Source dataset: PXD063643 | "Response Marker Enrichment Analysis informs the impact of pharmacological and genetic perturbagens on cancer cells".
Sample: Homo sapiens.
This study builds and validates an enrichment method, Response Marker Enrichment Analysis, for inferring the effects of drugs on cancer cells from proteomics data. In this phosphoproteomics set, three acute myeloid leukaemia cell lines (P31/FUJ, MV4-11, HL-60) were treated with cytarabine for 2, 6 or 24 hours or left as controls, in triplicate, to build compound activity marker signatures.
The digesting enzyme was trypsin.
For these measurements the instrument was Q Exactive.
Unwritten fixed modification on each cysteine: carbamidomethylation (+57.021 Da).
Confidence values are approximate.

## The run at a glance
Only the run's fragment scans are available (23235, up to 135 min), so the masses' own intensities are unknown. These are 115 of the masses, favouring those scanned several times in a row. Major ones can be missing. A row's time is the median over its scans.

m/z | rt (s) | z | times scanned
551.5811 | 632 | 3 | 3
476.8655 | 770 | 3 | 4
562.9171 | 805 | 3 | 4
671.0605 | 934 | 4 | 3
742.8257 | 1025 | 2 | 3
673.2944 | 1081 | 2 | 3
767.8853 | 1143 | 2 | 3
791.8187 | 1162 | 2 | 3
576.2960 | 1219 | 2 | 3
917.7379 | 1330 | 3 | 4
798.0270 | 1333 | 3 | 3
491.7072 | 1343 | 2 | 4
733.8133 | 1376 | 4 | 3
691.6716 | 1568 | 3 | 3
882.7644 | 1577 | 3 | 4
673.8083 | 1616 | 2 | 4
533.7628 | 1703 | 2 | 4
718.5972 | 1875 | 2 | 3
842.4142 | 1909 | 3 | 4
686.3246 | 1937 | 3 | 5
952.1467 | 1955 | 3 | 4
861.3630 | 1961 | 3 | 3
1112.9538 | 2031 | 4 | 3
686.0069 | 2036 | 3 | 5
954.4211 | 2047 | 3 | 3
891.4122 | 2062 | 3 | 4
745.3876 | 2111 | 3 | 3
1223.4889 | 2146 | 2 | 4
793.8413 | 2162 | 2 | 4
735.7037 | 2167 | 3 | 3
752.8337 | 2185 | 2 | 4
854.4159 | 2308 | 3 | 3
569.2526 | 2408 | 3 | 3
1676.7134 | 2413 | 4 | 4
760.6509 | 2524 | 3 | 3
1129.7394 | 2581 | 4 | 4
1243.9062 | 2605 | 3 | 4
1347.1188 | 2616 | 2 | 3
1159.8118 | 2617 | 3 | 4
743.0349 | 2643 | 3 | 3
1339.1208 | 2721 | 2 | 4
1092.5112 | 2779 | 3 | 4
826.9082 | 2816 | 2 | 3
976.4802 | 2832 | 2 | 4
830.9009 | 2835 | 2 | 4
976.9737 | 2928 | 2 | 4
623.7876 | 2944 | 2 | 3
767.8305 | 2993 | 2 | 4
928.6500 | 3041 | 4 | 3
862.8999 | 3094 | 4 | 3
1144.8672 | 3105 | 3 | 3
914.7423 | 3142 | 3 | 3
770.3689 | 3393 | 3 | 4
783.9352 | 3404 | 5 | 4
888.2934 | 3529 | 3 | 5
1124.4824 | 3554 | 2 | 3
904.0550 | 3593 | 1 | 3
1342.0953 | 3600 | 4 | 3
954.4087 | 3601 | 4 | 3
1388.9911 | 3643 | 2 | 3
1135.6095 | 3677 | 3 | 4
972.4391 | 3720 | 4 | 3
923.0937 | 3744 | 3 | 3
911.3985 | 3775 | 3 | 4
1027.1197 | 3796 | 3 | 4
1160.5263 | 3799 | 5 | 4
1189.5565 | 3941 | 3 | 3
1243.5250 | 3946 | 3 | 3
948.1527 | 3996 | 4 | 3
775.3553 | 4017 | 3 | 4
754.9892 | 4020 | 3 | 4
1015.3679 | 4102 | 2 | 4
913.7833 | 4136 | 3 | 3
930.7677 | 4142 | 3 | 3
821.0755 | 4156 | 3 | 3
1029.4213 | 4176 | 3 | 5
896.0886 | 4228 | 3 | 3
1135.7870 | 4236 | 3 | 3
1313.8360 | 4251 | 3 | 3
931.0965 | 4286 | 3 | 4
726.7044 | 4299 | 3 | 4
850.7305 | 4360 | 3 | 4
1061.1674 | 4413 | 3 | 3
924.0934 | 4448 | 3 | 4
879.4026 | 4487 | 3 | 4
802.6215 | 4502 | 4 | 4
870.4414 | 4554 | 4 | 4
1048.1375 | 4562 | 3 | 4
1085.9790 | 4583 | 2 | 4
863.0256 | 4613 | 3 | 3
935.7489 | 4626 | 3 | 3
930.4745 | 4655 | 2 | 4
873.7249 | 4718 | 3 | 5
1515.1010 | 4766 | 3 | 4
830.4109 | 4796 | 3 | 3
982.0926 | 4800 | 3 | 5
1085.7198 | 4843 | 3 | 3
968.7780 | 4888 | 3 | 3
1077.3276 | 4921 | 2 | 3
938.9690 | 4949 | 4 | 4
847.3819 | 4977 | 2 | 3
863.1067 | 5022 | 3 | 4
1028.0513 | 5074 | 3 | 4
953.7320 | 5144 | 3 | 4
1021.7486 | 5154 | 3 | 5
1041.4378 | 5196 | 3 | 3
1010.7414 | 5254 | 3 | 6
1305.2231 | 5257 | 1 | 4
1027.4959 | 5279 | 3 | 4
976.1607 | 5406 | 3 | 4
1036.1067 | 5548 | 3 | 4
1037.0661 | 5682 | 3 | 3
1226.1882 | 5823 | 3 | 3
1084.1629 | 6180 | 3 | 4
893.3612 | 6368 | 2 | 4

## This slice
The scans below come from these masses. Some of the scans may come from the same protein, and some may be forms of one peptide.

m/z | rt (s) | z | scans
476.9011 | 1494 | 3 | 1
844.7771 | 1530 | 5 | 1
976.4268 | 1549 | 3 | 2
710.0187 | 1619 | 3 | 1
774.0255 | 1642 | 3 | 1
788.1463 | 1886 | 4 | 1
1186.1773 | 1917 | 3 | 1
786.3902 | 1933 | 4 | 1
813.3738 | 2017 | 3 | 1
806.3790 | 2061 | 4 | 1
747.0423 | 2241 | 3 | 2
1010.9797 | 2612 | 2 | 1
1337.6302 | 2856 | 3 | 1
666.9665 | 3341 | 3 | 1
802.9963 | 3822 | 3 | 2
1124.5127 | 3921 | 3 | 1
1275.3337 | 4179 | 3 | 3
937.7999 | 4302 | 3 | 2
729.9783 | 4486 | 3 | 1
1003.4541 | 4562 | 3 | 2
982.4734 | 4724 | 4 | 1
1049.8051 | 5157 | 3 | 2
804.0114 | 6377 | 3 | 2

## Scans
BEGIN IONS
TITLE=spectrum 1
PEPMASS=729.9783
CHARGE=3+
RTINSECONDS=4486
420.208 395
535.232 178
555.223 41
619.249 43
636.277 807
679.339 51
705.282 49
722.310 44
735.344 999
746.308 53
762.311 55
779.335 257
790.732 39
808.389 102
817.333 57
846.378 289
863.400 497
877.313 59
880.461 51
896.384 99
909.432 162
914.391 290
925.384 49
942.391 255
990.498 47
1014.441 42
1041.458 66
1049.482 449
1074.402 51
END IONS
What each peak is: y_3 +MNR at 420.208, y_4 +D at 535.232, y_5 +T at 636.277, y_6 +V at 735.344, y_7 +Q at 863.400, y_8 +W at 1049.482, b_8 at 877.313, y_5-NH3 at 619.249, y_7-NH3 at 846.378, b_7-H3PO4 at 722.310, b_8-H3PO4 at 779.335, b_9-H3PO4 at 942.391, b_10-H3PO4 at 1041.458
Possible peptides: {"[-17.0265]-QIANS[+79.9663]QDGYVWQVTDMNR": "99%"}
Source protein: RNA-binding protein RO60 (RO60, P10155)

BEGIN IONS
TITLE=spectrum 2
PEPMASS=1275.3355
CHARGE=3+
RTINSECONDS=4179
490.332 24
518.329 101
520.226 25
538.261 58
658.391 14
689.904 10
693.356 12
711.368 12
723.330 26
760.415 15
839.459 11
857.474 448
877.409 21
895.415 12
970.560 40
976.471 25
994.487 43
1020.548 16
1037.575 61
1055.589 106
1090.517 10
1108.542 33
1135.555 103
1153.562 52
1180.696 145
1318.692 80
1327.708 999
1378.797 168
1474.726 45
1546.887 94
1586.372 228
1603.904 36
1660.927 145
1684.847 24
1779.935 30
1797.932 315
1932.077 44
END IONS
What each peak is: y_13 at 1546.887, y_14 +G at 1603.904, y_11-NH3 2+ at 658.391
Possible peptides: {"TS[+79.9663]FLHLLHQNSFATGLTATVGVDFRVKTLLVDNK as its M+1 isotope": "15%", "TSFLHLLHQNS[+79.9663]FATGLTATVGVDFRVKTLLVDNK as its M+1 isotope": "15%", "T[+79.9663]SFLHLLHQNSFATGLTATVGVDFRVKTLLVDNK as its M+1 isotope": "10%", "TSFLHLLHQNSFAT[+79.9663]GLTATVGVDFRVKTLLVDNK as its M+1 isotope": "5%"}
The fragments leave the site open.
Source protein: Ras-related protein Rab-44 (RAB44, Q7Z6P3), if the peptide is right

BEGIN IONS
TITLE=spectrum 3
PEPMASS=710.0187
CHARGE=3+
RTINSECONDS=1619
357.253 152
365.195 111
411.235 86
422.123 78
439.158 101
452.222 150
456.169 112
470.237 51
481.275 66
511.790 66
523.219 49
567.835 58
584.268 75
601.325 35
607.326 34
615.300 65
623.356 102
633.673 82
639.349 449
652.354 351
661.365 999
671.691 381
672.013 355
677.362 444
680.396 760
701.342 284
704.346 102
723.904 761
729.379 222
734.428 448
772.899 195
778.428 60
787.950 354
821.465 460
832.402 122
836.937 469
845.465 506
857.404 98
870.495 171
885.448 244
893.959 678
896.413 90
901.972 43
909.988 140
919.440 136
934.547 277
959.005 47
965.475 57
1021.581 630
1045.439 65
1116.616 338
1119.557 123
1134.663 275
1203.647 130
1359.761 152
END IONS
What each peak is: y_7 at 832.402, y_8 +S at 919.440, y_10 +SL at 1119.557, y_13 2+ +PQL at 729.379, y_14 2+ +S at 772.899, y_15 2+ +K at 836.937, b_4 at 456.169, b_5 +K at 584.268, b_8 +SPQ at 896.413, y_5-H3PO4 at 481.275, y_7-H3PO4 at 734.428, y_8-H3PO4 at 821.465, y_8-H3PO4 2+ at 411.235, y_9-H3PO4 at 934.547, y_10-H3PO4 at 1021.581, y_11-H3PO4 at 1134.663, y_11-H3PO4 2+ at 567.835, y_13-H3PO4 at 1359.761, y_13-H3PO4 2+ at 680.396, y_14-H3PO4 2+ at 723.904, y_15-H3PO4 2+ at 787.950, y_16-H3PO4 2+ at 845.465, y_16-H2O 2+ at 885.448, y_17-H3PO4 2+ at 909.988, b_17-H3PO4 2+ at 893.959, prec-H3PO4 3+ at 677.362, prec-NH3 3+ at 704.346
Possible peptides: {"NPEDKSPQLSLSPRPAS[+79.9663]PK": "99%"}
Source protein: Protein Wiz (WIZ, O95785)

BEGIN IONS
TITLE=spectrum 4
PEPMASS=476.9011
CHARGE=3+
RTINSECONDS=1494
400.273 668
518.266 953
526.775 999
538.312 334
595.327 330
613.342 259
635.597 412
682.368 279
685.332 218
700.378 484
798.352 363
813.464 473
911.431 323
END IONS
What each peak is: y_3 +PKR at 400.273, y_7 at 798.352, y_8 +L at 911.431, b_4 at 518.266, y_8-H3PO4 at 813.464, b_5-H2O at 613.342, b_6-H2O at 700.378
Possible peptides: {"FIQELSGSS[+79.9663]PKR": "70%", "FIQELSGS[+79.9663]SPKR": "20%"}
The fragments leave the site open.
Source protein: Transcription factor AP-4 (TFAP4, Q01664)

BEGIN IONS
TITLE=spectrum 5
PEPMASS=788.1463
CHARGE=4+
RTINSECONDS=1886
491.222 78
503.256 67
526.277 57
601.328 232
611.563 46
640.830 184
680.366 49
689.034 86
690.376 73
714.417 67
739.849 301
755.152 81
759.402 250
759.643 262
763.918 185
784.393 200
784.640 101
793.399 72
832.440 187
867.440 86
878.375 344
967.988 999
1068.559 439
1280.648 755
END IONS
What each peak is: y_5 at 601.328, y_6 +L at 714.417, y_10 at 1068.559, y_12 +PD at 1280.648, y_12 2+ at 640.830, y_16 2+ at 832.440, y_19 2+ +PSS at 967.988, b_5 at 526.277, y_17-NH3 2+ at 867.440, b_8-H3PO4 at 793.399
Possible peptides: {"QGRPSPTS[+79.9663]PVKPSSPASKPDGPAELPLTDR": "65%", "QGRPSPT[+79.9663]SPVKPSSPASKPDGPAELPLTDR": "10%", "QGRPS[+79.9663]PTSPVKPSSPASKPDGPAELPLTDR": "10%"}
The fragments leave the site open.
Source protein: Rap guanine nucleotide exchange factor 1 (RAPGEF1, Q13905)

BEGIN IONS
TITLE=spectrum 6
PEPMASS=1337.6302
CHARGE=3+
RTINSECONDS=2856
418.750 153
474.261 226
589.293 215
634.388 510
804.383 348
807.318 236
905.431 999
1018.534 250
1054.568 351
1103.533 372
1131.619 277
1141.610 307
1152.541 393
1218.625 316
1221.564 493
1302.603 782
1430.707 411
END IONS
What each peak is: y_4 at 474.261, y_5 +D at 589.293, y_7 +SQ at 804.383, y_8 +T at 905.431, y_9 +I at 1018.534, y_10 +L at 1131.619, y_11 +S at 1218.625, y_25 2+ at 1302.603, b_10 at 1152.541, b_10-H3PO4 at 1054.568, b_11-H3PO4 at 1141.610, b_11-H2O at 1221.564
Possible peptides: {"RPSFSST[+79.9663]PVISPAPNSTPANSNTNSNSSLITSQDAVER": "40%", "RPSFSS[+79.9663]TPVISPAPNSTPANSNTNSNSSLITSQDAVER": "15%", "RPSFS[+79.9663]STPVISPAPNSTPANSNTNSNSSLITSQDAVER": "15%", "RPS[+79.9663]FSSTPVISPAPNSTPANSNTNSNSSLITSQDAVER": "15%"}
The fragments leave the site open.
Source protein: Protein strawberry notch homolog 1 (SBNO1, A3KN83)

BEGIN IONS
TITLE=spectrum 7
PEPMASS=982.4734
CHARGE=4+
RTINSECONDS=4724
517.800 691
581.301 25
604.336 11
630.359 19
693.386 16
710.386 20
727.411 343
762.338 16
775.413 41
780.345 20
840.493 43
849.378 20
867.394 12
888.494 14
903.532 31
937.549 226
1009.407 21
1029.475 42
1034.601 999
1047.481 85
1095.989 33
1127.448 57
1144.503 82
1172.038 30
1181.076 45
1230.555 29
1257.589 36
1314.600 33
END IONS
What each peak is: y_7 at 630.359, y_8 +P at 727.411, y_9 +L at 840.493, y_10 +P at 937.549, y_11 +P at 1034.601, y_11 2+ at 517.800, b_7 at 780.345, b_8 +S at 867.394, y_8-NH3 at 710.386, b_7-H2O at 762.338, b_8-H2O at 849.378, b_10-H3PO4 at 1047.481, b_10-H2O at 1127.448, b_20-H3PO4 2+ at 1095.989
Possible peptides: {"FTSSQTQSPT[+79.9663]PPKPPS[+79.9663]PSFELGLSSFPPLPGAAGNLK": "25%", "FTSSQTQS[+79.9663]PTPPKPPS[+79.9663]PSFELGLSSFPPLPGAAGNLK": "15%", "FTSSQTQSPTPPKPPS[+79.9663]PS[+79.9663]FELGLSSFPPLPGAAGNLK": "5%", "FTSSQTQSPT[+79.9663]PPKPPSPS[+79.9663]FELGLSSFPPLPGAAGNLK": "5%"}
The fragments leave the site open.
Source protein: La-related protein 4B (LARP4B, Q92615), if the peptide is right

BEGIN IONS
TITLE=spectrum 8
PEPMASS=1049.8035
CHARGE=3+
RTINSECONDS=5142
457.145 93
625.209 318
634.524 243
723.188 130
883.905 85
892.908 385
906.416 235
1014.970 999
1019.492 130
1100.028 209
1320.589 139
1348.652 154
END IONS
What each peak is: y_7 at 906.416, y_8 +L at 1019.492, y_11 +SEL at 1348.652, y_15 2+ at 892.908, y_17 2+ +PF at 1014.970, y_19 2+ +GI at 1100.028, b_6 at 723.188, y_15-H2O 2+ at 883.905, b_6-H3PO4 at 625.209
Possible peptides: {"[+42.0106]-GS[+79.9663]PEDDLIGIPFPDHSSELLSCLNEQR": "90%"}
Source protein: Zinc finger and BTB domain-containing protein 7B (ZBTB7B, O15156)

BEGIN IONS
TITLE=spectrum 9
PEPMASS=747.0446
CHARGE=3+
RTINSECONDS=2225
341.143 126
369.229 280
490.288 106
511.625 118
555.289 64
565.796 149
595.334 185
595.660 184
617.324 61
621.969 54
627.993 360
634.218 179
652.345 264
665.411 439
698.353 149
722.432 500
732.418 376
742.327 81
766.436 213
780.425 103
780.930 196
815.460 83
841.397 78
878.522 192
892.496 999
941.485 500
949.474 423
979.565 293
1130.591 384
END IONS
What each peak is: y_3 +PPR at 369.229, y_6 +PAK at 665.411, y_7 +G at 722.432, y_9 +GV at 878.522, y_10 +T at 979.565, y_10 2+ at 490.288, y_16-H3PO4 2+ at 766.436, b_3-H2O at 341.143
Possible peptides: {"ETQPGPS[+79.9663]PTTALTGVGPAKPPR": "65%", "ETQPGPSPTT[+79.9663]ALTGVGPAKPPR": "10%", "ETQPGPSPT[+79.9663]TALTGVGPAKPPR": "10%"}
The fragments leave the site open.
Source protein: Ras-related protein Rab-44 (RAB44, Q7Z6P3)

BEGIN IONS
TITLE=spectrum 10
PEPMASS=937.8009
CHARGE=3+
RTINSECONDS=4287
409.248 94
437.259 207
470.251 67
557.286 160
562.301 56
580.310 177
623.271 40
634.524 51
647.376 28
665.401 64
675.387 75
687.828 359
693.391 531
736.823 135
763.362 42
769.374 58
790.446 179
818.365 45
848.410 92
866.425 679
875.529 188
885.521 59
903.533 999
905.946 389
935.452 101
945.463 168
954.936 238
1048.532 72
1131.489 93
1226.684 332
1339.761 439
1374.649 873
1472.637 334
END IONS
What each peak is: y_5 at 557.286, y_7 +PD at 769.374, y_8 +P at 866.425, y_14 at 1472.637, y_14 2+ at 736.823, y_18 2+ at 954.936, b_5 at 580.310, b_6 +L at 693.391, b_7 +P at 790.446, b_8 +L at 903.533, b_11 +PPE at 1226.684, b_12 +L at 1339.761, y_8-H2O at 848.410, y_9-H3PO4 at 935.452, y_10-H3PO4 at 1048.532, y_14-H3PO4 at 1374.649, y_14-H3PO4 2+ at 687.828, y_18-H3PO4 2+ at 905.946, b_5-H2O at 562.301, b_6-H2O at 675.387, b_8-H2O at 885.521, a_6 at 665.401, PPDSPE internal at 623.271, PLPPEL internal at 647.376
Possible peptides: {"HLLTDLPLPPELPGGDLS[+79.9663]PPDSPEPK": "90%"}
Source protein: Cyclin-dependent kinase 12 (CDK12, Q9NYV4)

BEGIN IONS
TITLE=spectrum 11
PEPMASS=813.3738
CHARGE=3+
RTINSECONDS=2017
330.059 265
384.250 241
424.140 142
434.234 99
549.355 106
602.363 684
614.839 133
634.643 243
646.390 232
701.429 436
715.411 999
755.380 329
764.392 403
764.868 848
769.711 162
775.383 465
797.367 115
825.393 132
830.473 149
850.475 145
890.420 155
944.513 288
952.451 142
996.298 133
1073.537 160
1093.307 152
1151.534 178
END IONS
What each peak is: y_5 at 602.363, y_6 +V at 701.429, y_7 +E at 830.473, y_8 +N at 944.513, y_9 +E at 1073.537, b_7 2+ at 434.234
Possible peptides: {"VQRPKEESS[+79.9663]EDENEVSNILR": "45%", "VQRPKEES[+79.9663]SEDENEVSNILR": "45%"}
The fragments leave the site open.
Source protein: OTU domain-containing protein 4 (OTUD4, Q01804)

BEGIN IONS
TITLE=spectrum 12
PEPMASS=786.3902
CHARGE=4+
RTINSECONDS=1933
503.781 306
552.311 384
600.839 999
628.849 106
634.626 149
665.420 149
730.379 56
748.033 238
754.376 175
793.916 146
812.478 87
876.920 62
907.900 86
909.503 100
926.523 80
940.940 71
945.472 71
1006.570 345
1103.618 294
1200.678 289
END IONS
What each peak is: y_7 at 812.478, y_8 +P at 909.503, y_9 +P at 1006.570, y_9 2+ at 503.781, y_10 +P at 1103.618, y_10 2+ at 552.311, y_11 +P at 1200.678, y_11 2+ at 600.839, y_15 2+ at 793.916, b_9-H3PO4 at 926.523
Possible peptides: {"TKSKGS[+79.9663]LEITESQSADAEPPPPPKPDLSR": "20%", "TKS[+79.9663]KGSLEITESQSADAEPPPPPKPDLSR": "20%", "T[+79.9663]KSKGSLEITESQSADAEPPPPPKPDLSR": "20%", "TKSKGSLEITES[+79.9663]QSADAEPPPPPKPDLSR": "10%"}
The fragments leave the site open.
Source protein: Palmitoyltransferase ZDHHC5 (ZDHHC5, Q9C0B5), if the peptide is right

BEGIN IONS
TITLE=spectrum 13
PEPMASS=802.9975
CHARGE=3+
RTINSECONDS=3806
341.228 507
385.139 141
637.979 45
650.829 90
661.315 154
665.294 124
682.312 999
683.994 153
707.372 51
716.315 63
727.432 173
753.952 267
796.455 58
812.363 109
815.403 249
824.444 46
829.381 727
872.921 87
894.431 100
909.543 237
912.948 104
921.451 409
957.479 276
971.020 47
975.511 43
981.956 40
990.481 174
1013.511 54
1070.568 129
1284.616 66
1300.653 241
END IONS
What each peak is: y_6 at 682.312, y_7 +F at 829.381, y_8 +K at 957.479, y_9 +L at 1070.568, y_11 +TE at 1300.653, y_11 2+ at 650.829, y_12 2+ +I at 707.372, y_14 2+ +SE at 815.403, y_15 2+ +D at 872.921, y_16 2+ +P at 921.451, y_6-NH3 at 665.294, y_7-NH3 at 812.363
Possible peptides: {"SGS[+79.9663]SS[+79.9663]PDSEITELKFPSINHD": "30%", "S[+79.9663]GSSS[+79.9663]PDSEITELKFPSINHD": "20%", "SGSS[+79.9663]S[+79.9663]PDSEITELKFPSINHD": "20%", "SGS[+79.9663]S[+79.9663]SPDSEITELKFPSINHD": "10%"}
The fragments leave the site open.
Source protein: CTP synthase 1 (CTPS1, P17812), if the peptide is right

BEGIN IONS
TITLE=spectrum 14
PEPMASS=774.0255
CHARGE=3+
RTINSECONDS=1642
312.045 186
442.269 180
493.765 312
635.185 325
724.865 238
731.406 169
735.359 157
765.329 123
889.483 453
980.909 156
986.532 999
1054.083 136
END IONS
What each peak is: y_4 at 442.269, y_7 +STT at 731.406, y_9 +GT at 889.483, y_10 +P at 986.532, y_10 2+ at 493.765
Possible peptides: {"S[+79.9663]N[+0.9840]TPTPRNDAPTPGTSTTPGLR as its M+1 isotope": "20%", "S[+79.9663]NTPTPRN[+0.9840]DAPTPGTSTTPGLR as its M+1 isotope": "20%", "SNT[+79.9663]PTPRNDAPTPGTSTTPGLR as its M+2 isotope": "5%", "SNTPT[+79.9663]PRNDAPTPGTSTTPGLR as its M+2 isotope": "5%"}
Source protein: Transducin-like enhancer protein 3 (TLE3, Q04726), if the peptide is right

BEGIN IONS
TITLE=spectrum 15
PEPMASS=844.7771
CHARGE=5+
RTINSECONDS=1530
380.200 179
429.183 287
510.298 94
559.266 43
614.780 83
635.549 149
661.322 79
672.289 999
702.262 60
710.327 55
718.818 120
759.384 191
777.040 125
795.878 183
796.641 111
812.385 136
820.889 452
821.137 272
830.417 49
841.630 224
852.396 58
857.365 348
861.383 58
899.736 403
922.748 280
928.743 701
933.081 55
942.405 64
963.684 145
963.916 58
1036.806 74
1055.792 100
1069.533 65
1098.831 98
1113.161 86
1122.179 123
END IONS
What each peak is: y_7 at 857.365, y_7 2+ at 429.183, y_13 2+ at 718.818, b_6 at 702.262, b_10 2+ at 614.780, b_11 2+ +D at 672.289, b_23 3+ at 861.383, b_24 3+ +D at 899.736, b_25 3+ +S at 928.743, y_7-H3PO4 at 759.384, y_7-H3PO4 2+ at 380.200, y_8-H3PO4 at 830.417
Possible peptides: {"DREDADIQREDPQARPLEGSSSEDSPPEGQAPPSHS[+79.9663]PR": "50%", "DREDADIQREDPQARPLEGSSSEDSPPEGQAPPS[+79.9663]HSPR": "10%"}
The fragments leave the site open.
Source protein: General transcription factor 3C polypeptide 1 (GTF3C1, Q12789), if the peptide is right

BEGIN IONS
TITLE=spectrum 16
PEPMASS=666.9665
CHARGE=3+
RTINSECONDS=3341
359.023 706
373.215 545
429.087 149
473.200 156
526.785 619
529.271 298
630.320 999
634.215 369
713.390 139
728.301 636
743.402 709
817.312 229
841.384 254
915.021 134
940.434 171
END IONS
What each peak is: y_3 +PTR at 373.215, y_6 +TSS[+79.9663] at 728.301, y_7 +L at 841.384, y_8 +V at 940.434, b_7 at 817.312, y_5-H3PO4 at 529.271, y_6-H3PO4 at 630.320, y_7-H3PO4 at 743.402
Possible peptides: {"NINMDNDLEVLTSS[+79.9663]PTR": "70%", "NINMDNDLEVLTS[+79.9663]SPTR": "15%"}
The fragments leave the site open.
Source protein: Ubiquitin carboxyl-terminal hydrolase 16 (USP16, Q9Y5T5)

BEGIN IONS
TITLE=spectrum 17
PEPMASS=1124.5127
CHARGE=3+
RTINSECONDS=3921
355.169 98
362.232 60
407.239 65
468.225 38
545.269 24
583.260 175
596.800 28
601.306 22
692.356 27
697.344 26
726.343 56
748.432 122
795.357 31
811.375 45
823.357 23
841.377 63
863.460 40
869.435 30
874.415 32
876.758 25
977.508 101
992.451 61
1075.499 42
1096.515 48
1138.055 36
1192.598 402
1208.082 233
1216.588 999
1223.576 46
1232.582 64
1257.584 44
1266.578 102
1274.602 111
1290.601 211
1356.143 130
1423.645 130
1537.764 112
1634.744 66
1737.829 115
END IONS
What each peak is: y_9 at 1075.499, y_14 at 1634.744, b_6 at 726.343, b_7 +D at 841.377, b_12 at 1423.645, y_7-H3PO4 at 748.432, y_8-H3PO4 at 863.460, y_9-H3PO4 at 977.508, y_11-H3PO4 at 1192.598, y_11-H3PO4 2+ at 596.800, y_22-H3PO4 2+ at 1216.588, b_5-H2O at 545.269, b_7-H2O at 823.357, b_11-H2O at 1290.601
Possible peptides: {"TLGYQYDPEQLDLAENMVSQNDGS[+79.9663]FISKK as its M+1 isotope": "40%", "TLGYQYDPEQLDLAENMVSQNDGSFIS[+79.9663]KK as its M+1 isotope": "35%", "TLGYQYDPEQLDLAEN[+0.9840]MVSQNDGS[+79.9663]FISKK": "15%"}
Source protein: Nectin-1 (NECTIN1, Q15223)

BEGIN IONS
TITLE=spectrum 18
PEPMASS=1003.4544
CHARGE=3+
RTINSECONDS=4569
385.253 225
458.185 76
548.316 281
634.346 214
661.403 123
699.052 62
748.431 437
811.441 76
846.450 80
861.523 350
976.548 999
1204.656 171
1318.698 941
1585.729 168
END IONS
What each peak is: y_3 +IPR at 385.253, y_4 +Y at 548.316, y_5 +L at 661.403, y_6 +S at 748.431, y_7 +L at 861.523, y_8 +D at 976.548, y_10 +DI at 1204.656, y_11 +N at 1318.698, NDID internal at 458.185
Possible peptides: {"YTQGTGGDEVDDSVS[+79.9663]VNDIDLSLYIPR": "35%", "YTQGTGGDEVDDS[+79.9663]VSVNDIDLSLYIPR": "30%", "YT[+79.9663]QGTGGDEVDDSVSVNDIDLSLYIPR": "10%", "YTQGT[+79.9663]GGDEVDDSVSVNDIDLSLYIPR": "10%"}
The fragments leave the site open.
Source protein: Zinc finger CCCH domain-containing protein 15 (ZC3H15, Q8WU90)

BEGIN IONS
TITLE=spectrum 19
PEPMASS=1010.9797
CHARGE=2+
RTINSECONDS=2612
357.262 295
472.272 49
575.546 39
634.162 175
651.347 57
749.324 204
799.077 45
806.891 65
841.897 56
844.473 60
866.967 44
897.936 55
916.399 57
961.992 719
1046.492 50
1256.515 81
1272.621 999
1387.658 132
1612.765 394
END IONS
What each peak is: y_4 at 472.272, y_8 at 844.473, y_12 at 1272.621, y_13 +D at 1387.658, y_15 +PQ at 1612.765, y_15 2+ at 806.891, b_6 at 749.324, y_17-H3PO4 2+ at 897.936, b_6-H3PO4 at 651.347, b_8-NH3 at 916.399, prec-H3PO4 2+ at 961.992
Possible peptides: {"KLS[+79.9663]PQDPSEDVSSVDPLK": "90%"}
Source protein: HCLS1-binding protein 3 (HS1BP3, Q53T59)

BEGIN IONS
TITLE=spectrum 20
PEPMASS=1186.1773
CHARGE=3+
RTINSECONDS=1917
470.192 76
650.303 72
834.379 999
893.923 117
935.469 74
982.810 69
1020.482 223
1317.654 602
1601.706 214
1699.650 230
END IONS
What each peak is: y_6 at 650.303, y_8 +PS at 834.379, y_10 +SV at 1020.482, y_13 +PSL at 1317.654, y_18 2+ at 893.923, b_15 at 1699.650
Possible peptides: {"SQSQRS[+79.9663]PISDNSGCDAPGNSNPSLSVPSSAESEK": "30%", "S[+79.9663]QSQRSPISDNSGCDAPGNSNPSLSVPSSAESEK": "10%", "SQSQRSPISDNS[+79.9663]GCDAPGNSNPSLSVPSSAESEK": "5%", "SQSQRSPIS[+79.9663]DNSGCDAPGNSNPSLSVPSSAESEK": "5%"}
The fragments leave the site open.
Source protein: Protein SCAF11 (SCAF11, Q99590), if the peptide is right

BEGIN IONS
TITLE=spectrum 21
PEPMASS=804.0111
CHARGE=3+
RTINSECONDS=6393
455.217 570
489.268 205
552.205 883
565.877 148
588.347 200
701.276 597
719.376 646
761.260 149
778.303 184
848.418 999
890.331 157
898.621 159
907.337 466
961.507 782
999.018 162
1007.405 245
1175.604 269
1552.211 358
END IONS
What each peak is: y_4 at 489.268, y_5 +V at 588.347, y_6 +M at 719.376, y_7 +E at 848.418, y_8 +L at 961.507, y_10 +DV at 1175.604, b_5-H3PO4 at 552.205, b_7-H3PO4 at 778.303, b_8-H3PO4 at 907.337, PEEV internal at 455.217
Possible peptides: {"[-17.0265]-QQDS[+79.9663]QPEEVMDVLEMVENVK": "90%"}
Source protein: Pinin (PNN, Q9H307)

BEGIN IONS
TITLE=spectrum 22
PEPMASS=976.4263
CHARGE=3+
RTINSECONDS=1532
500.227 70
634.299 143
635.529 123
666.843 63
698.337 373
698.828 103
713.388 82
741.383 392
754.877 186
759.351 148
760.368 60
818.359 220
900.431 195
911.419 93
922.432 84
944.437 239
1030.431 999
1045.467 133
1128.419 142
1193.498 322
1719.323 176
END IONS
What each peak is: y_5 at 634.299, y_9 at 1128.419, b_7 at 741.383, b_13 2+ at 698.337, b_14 2+ +L at 754.877, b_16 2+ +QY at 900.431, y_7-H3PO4 at 818.359, y_9-H3PO4 at 1030.431, y_10-H3PO4 at 1193.498, a_7 at 713.388
Possible peptides: {"AGIPQHHPPM[+15.9949]AQNLQYPDDS[+79.9663]DDEKK": "90%"}
Source protein: Nectin-1 (NECTIN1, Q15223)

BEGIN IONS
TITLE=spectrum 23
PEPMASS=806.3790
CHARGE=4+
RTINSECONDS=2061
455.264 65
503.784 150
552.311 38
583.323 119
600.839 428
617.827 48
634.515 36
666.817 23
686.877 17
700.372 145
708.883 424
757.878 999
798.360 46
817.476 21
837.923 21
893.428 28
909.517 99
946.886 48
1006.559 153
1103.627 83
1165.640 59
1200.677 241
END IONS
What each peak is: none
Possible peptides: none found

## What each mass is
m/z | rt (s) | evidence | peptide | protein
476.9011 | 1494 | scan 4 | FIQELSGSS[+79.9663]PKR (site uncertain) | TFAP4
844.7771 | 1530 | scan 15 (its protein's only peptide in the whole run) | DREDADIQREDPQARPLEGSSSEDSPPEGQAPPSHS[+79.9663]PR (only a guess) | GTF3C1, if the peptide is right (rests on one peptide)
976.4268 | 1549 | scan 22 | AGIPQHHPPM[+15.9949]AQNLQYPDDS[+79.9663]DDEKK | NECTIN1
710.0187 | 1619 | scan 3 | NPEDKSPQLSLSPRPAS[+79.9663]PK | WIZ
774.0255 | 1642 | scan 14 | S[+79.9663]N[+0.9840]TPTPRNDAPTPGTSTTPGLR as its M+1 isotope (only a guess) | TLE3, if the peptide is right
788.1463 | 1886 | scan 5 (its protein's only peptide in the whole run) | QGRPSPTS[+79.9663]PVKPSSPASKPDGPAELPLTDR (site uncertain) | RAPGEF1 (rests on one peptide)
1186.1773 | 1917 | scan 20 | SQSQRS[+79.9663]PISDNSGCDAPGNSNPSLSVPSSAESEK (only a guess) | SCAF11, if the peptide is right
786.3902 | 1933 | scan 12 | TKSKGS[+79.9663]LEITESQSADAEPPPPPKPDLSR (only a guess) | ZDHHC5, if the peptide is right
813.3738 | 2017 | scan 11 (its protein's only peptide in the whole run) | VQRPKEESS[+79.9663]EDENEVSNILR (site uncertain) | OTUD4 (rests on one peptide)
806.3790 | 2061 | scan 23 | not assigned | -
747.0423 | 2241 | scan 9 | ETQPGPS[+79.9663]PTTALTGVGPAKPPR (site uncertain) | RAB44
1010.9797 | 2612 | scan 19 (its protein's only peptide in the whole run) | KLS[+79.9663]PQDPSEDVSSVDPLK | HS1BP3 (rests on one peptide)
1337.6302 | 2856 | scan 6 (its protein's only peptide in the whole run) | RPSFSST[+79.9663]PVISPAPNSTPANSNTNSNSSLITSQDAVER (site uncertain) | SBNO1 (rests on one peptide)
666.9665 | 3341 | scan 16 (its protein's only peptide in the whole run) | NINMDNDLEVLTSS[+79.9663]PTR (site uncertain) | USP16 (rests on one peptide)
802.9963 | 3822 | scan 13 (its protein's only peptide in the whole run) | SGS[+79.9663]SS[+79.9663]PDSEITELKFPSINHD (only a guess) | CTPS1, if the peptide is right (rests on one peptide)
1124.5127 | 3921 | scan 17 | TLGYQYDPEQLDLAENMVSQNDGS[+79.9663]FISKK as its M+1 isotope (modification uncertain) | NECTIN1
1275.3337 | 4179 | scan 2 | TS[+79.9663]FLHLLHQNSFATGLTATVGVDFRVKTLLVDNK as its M+1 isotope (only a guess) | RAB44, if the peptide is right
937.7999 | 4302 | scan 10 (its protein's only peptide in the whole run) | HLLTDLPLPPELPGGDLS[+79.9663]PPDSPEPK | CDK12 (rests on one peptide)
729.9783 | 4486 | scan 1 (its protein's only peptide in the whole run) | [-17.0265]-QIANS[+79.9663]QDGYVWQVTDMNR | RO60 (rests on one peptide)
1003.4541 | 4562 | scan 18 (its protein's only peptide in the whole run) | YTQGTGGDEVDDSVS[+79.9663]VNDIDLSLYIPR (site uncertain) | ZC3H15 (rests on one peptide)
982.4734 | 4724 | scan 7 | FTSSQTQSPT[+79.9663]PPKPPS[+79.9663]PSFELGLSSFPPLPGAAGNLK (only a guess) | LARP4B, if the peptide is right
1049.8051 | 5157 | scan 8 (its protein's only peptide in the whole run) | [+42.0106]-GS[+79.9663]PEDDLIGIPFPDHSSELLSCLNEQR | ZBTB7B (rests on one peptide)
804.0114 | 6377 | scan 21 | [-17.0265]-QQDS[+79.9663]QPEEVMDVLEMVENVK | PNN

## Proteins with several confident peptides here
- Scans 17 and 22: 2 peptides of Nectin-1 (NECTIN1, Q15223). These scans cover residues 403-427 and 485-513 of its 517 residues.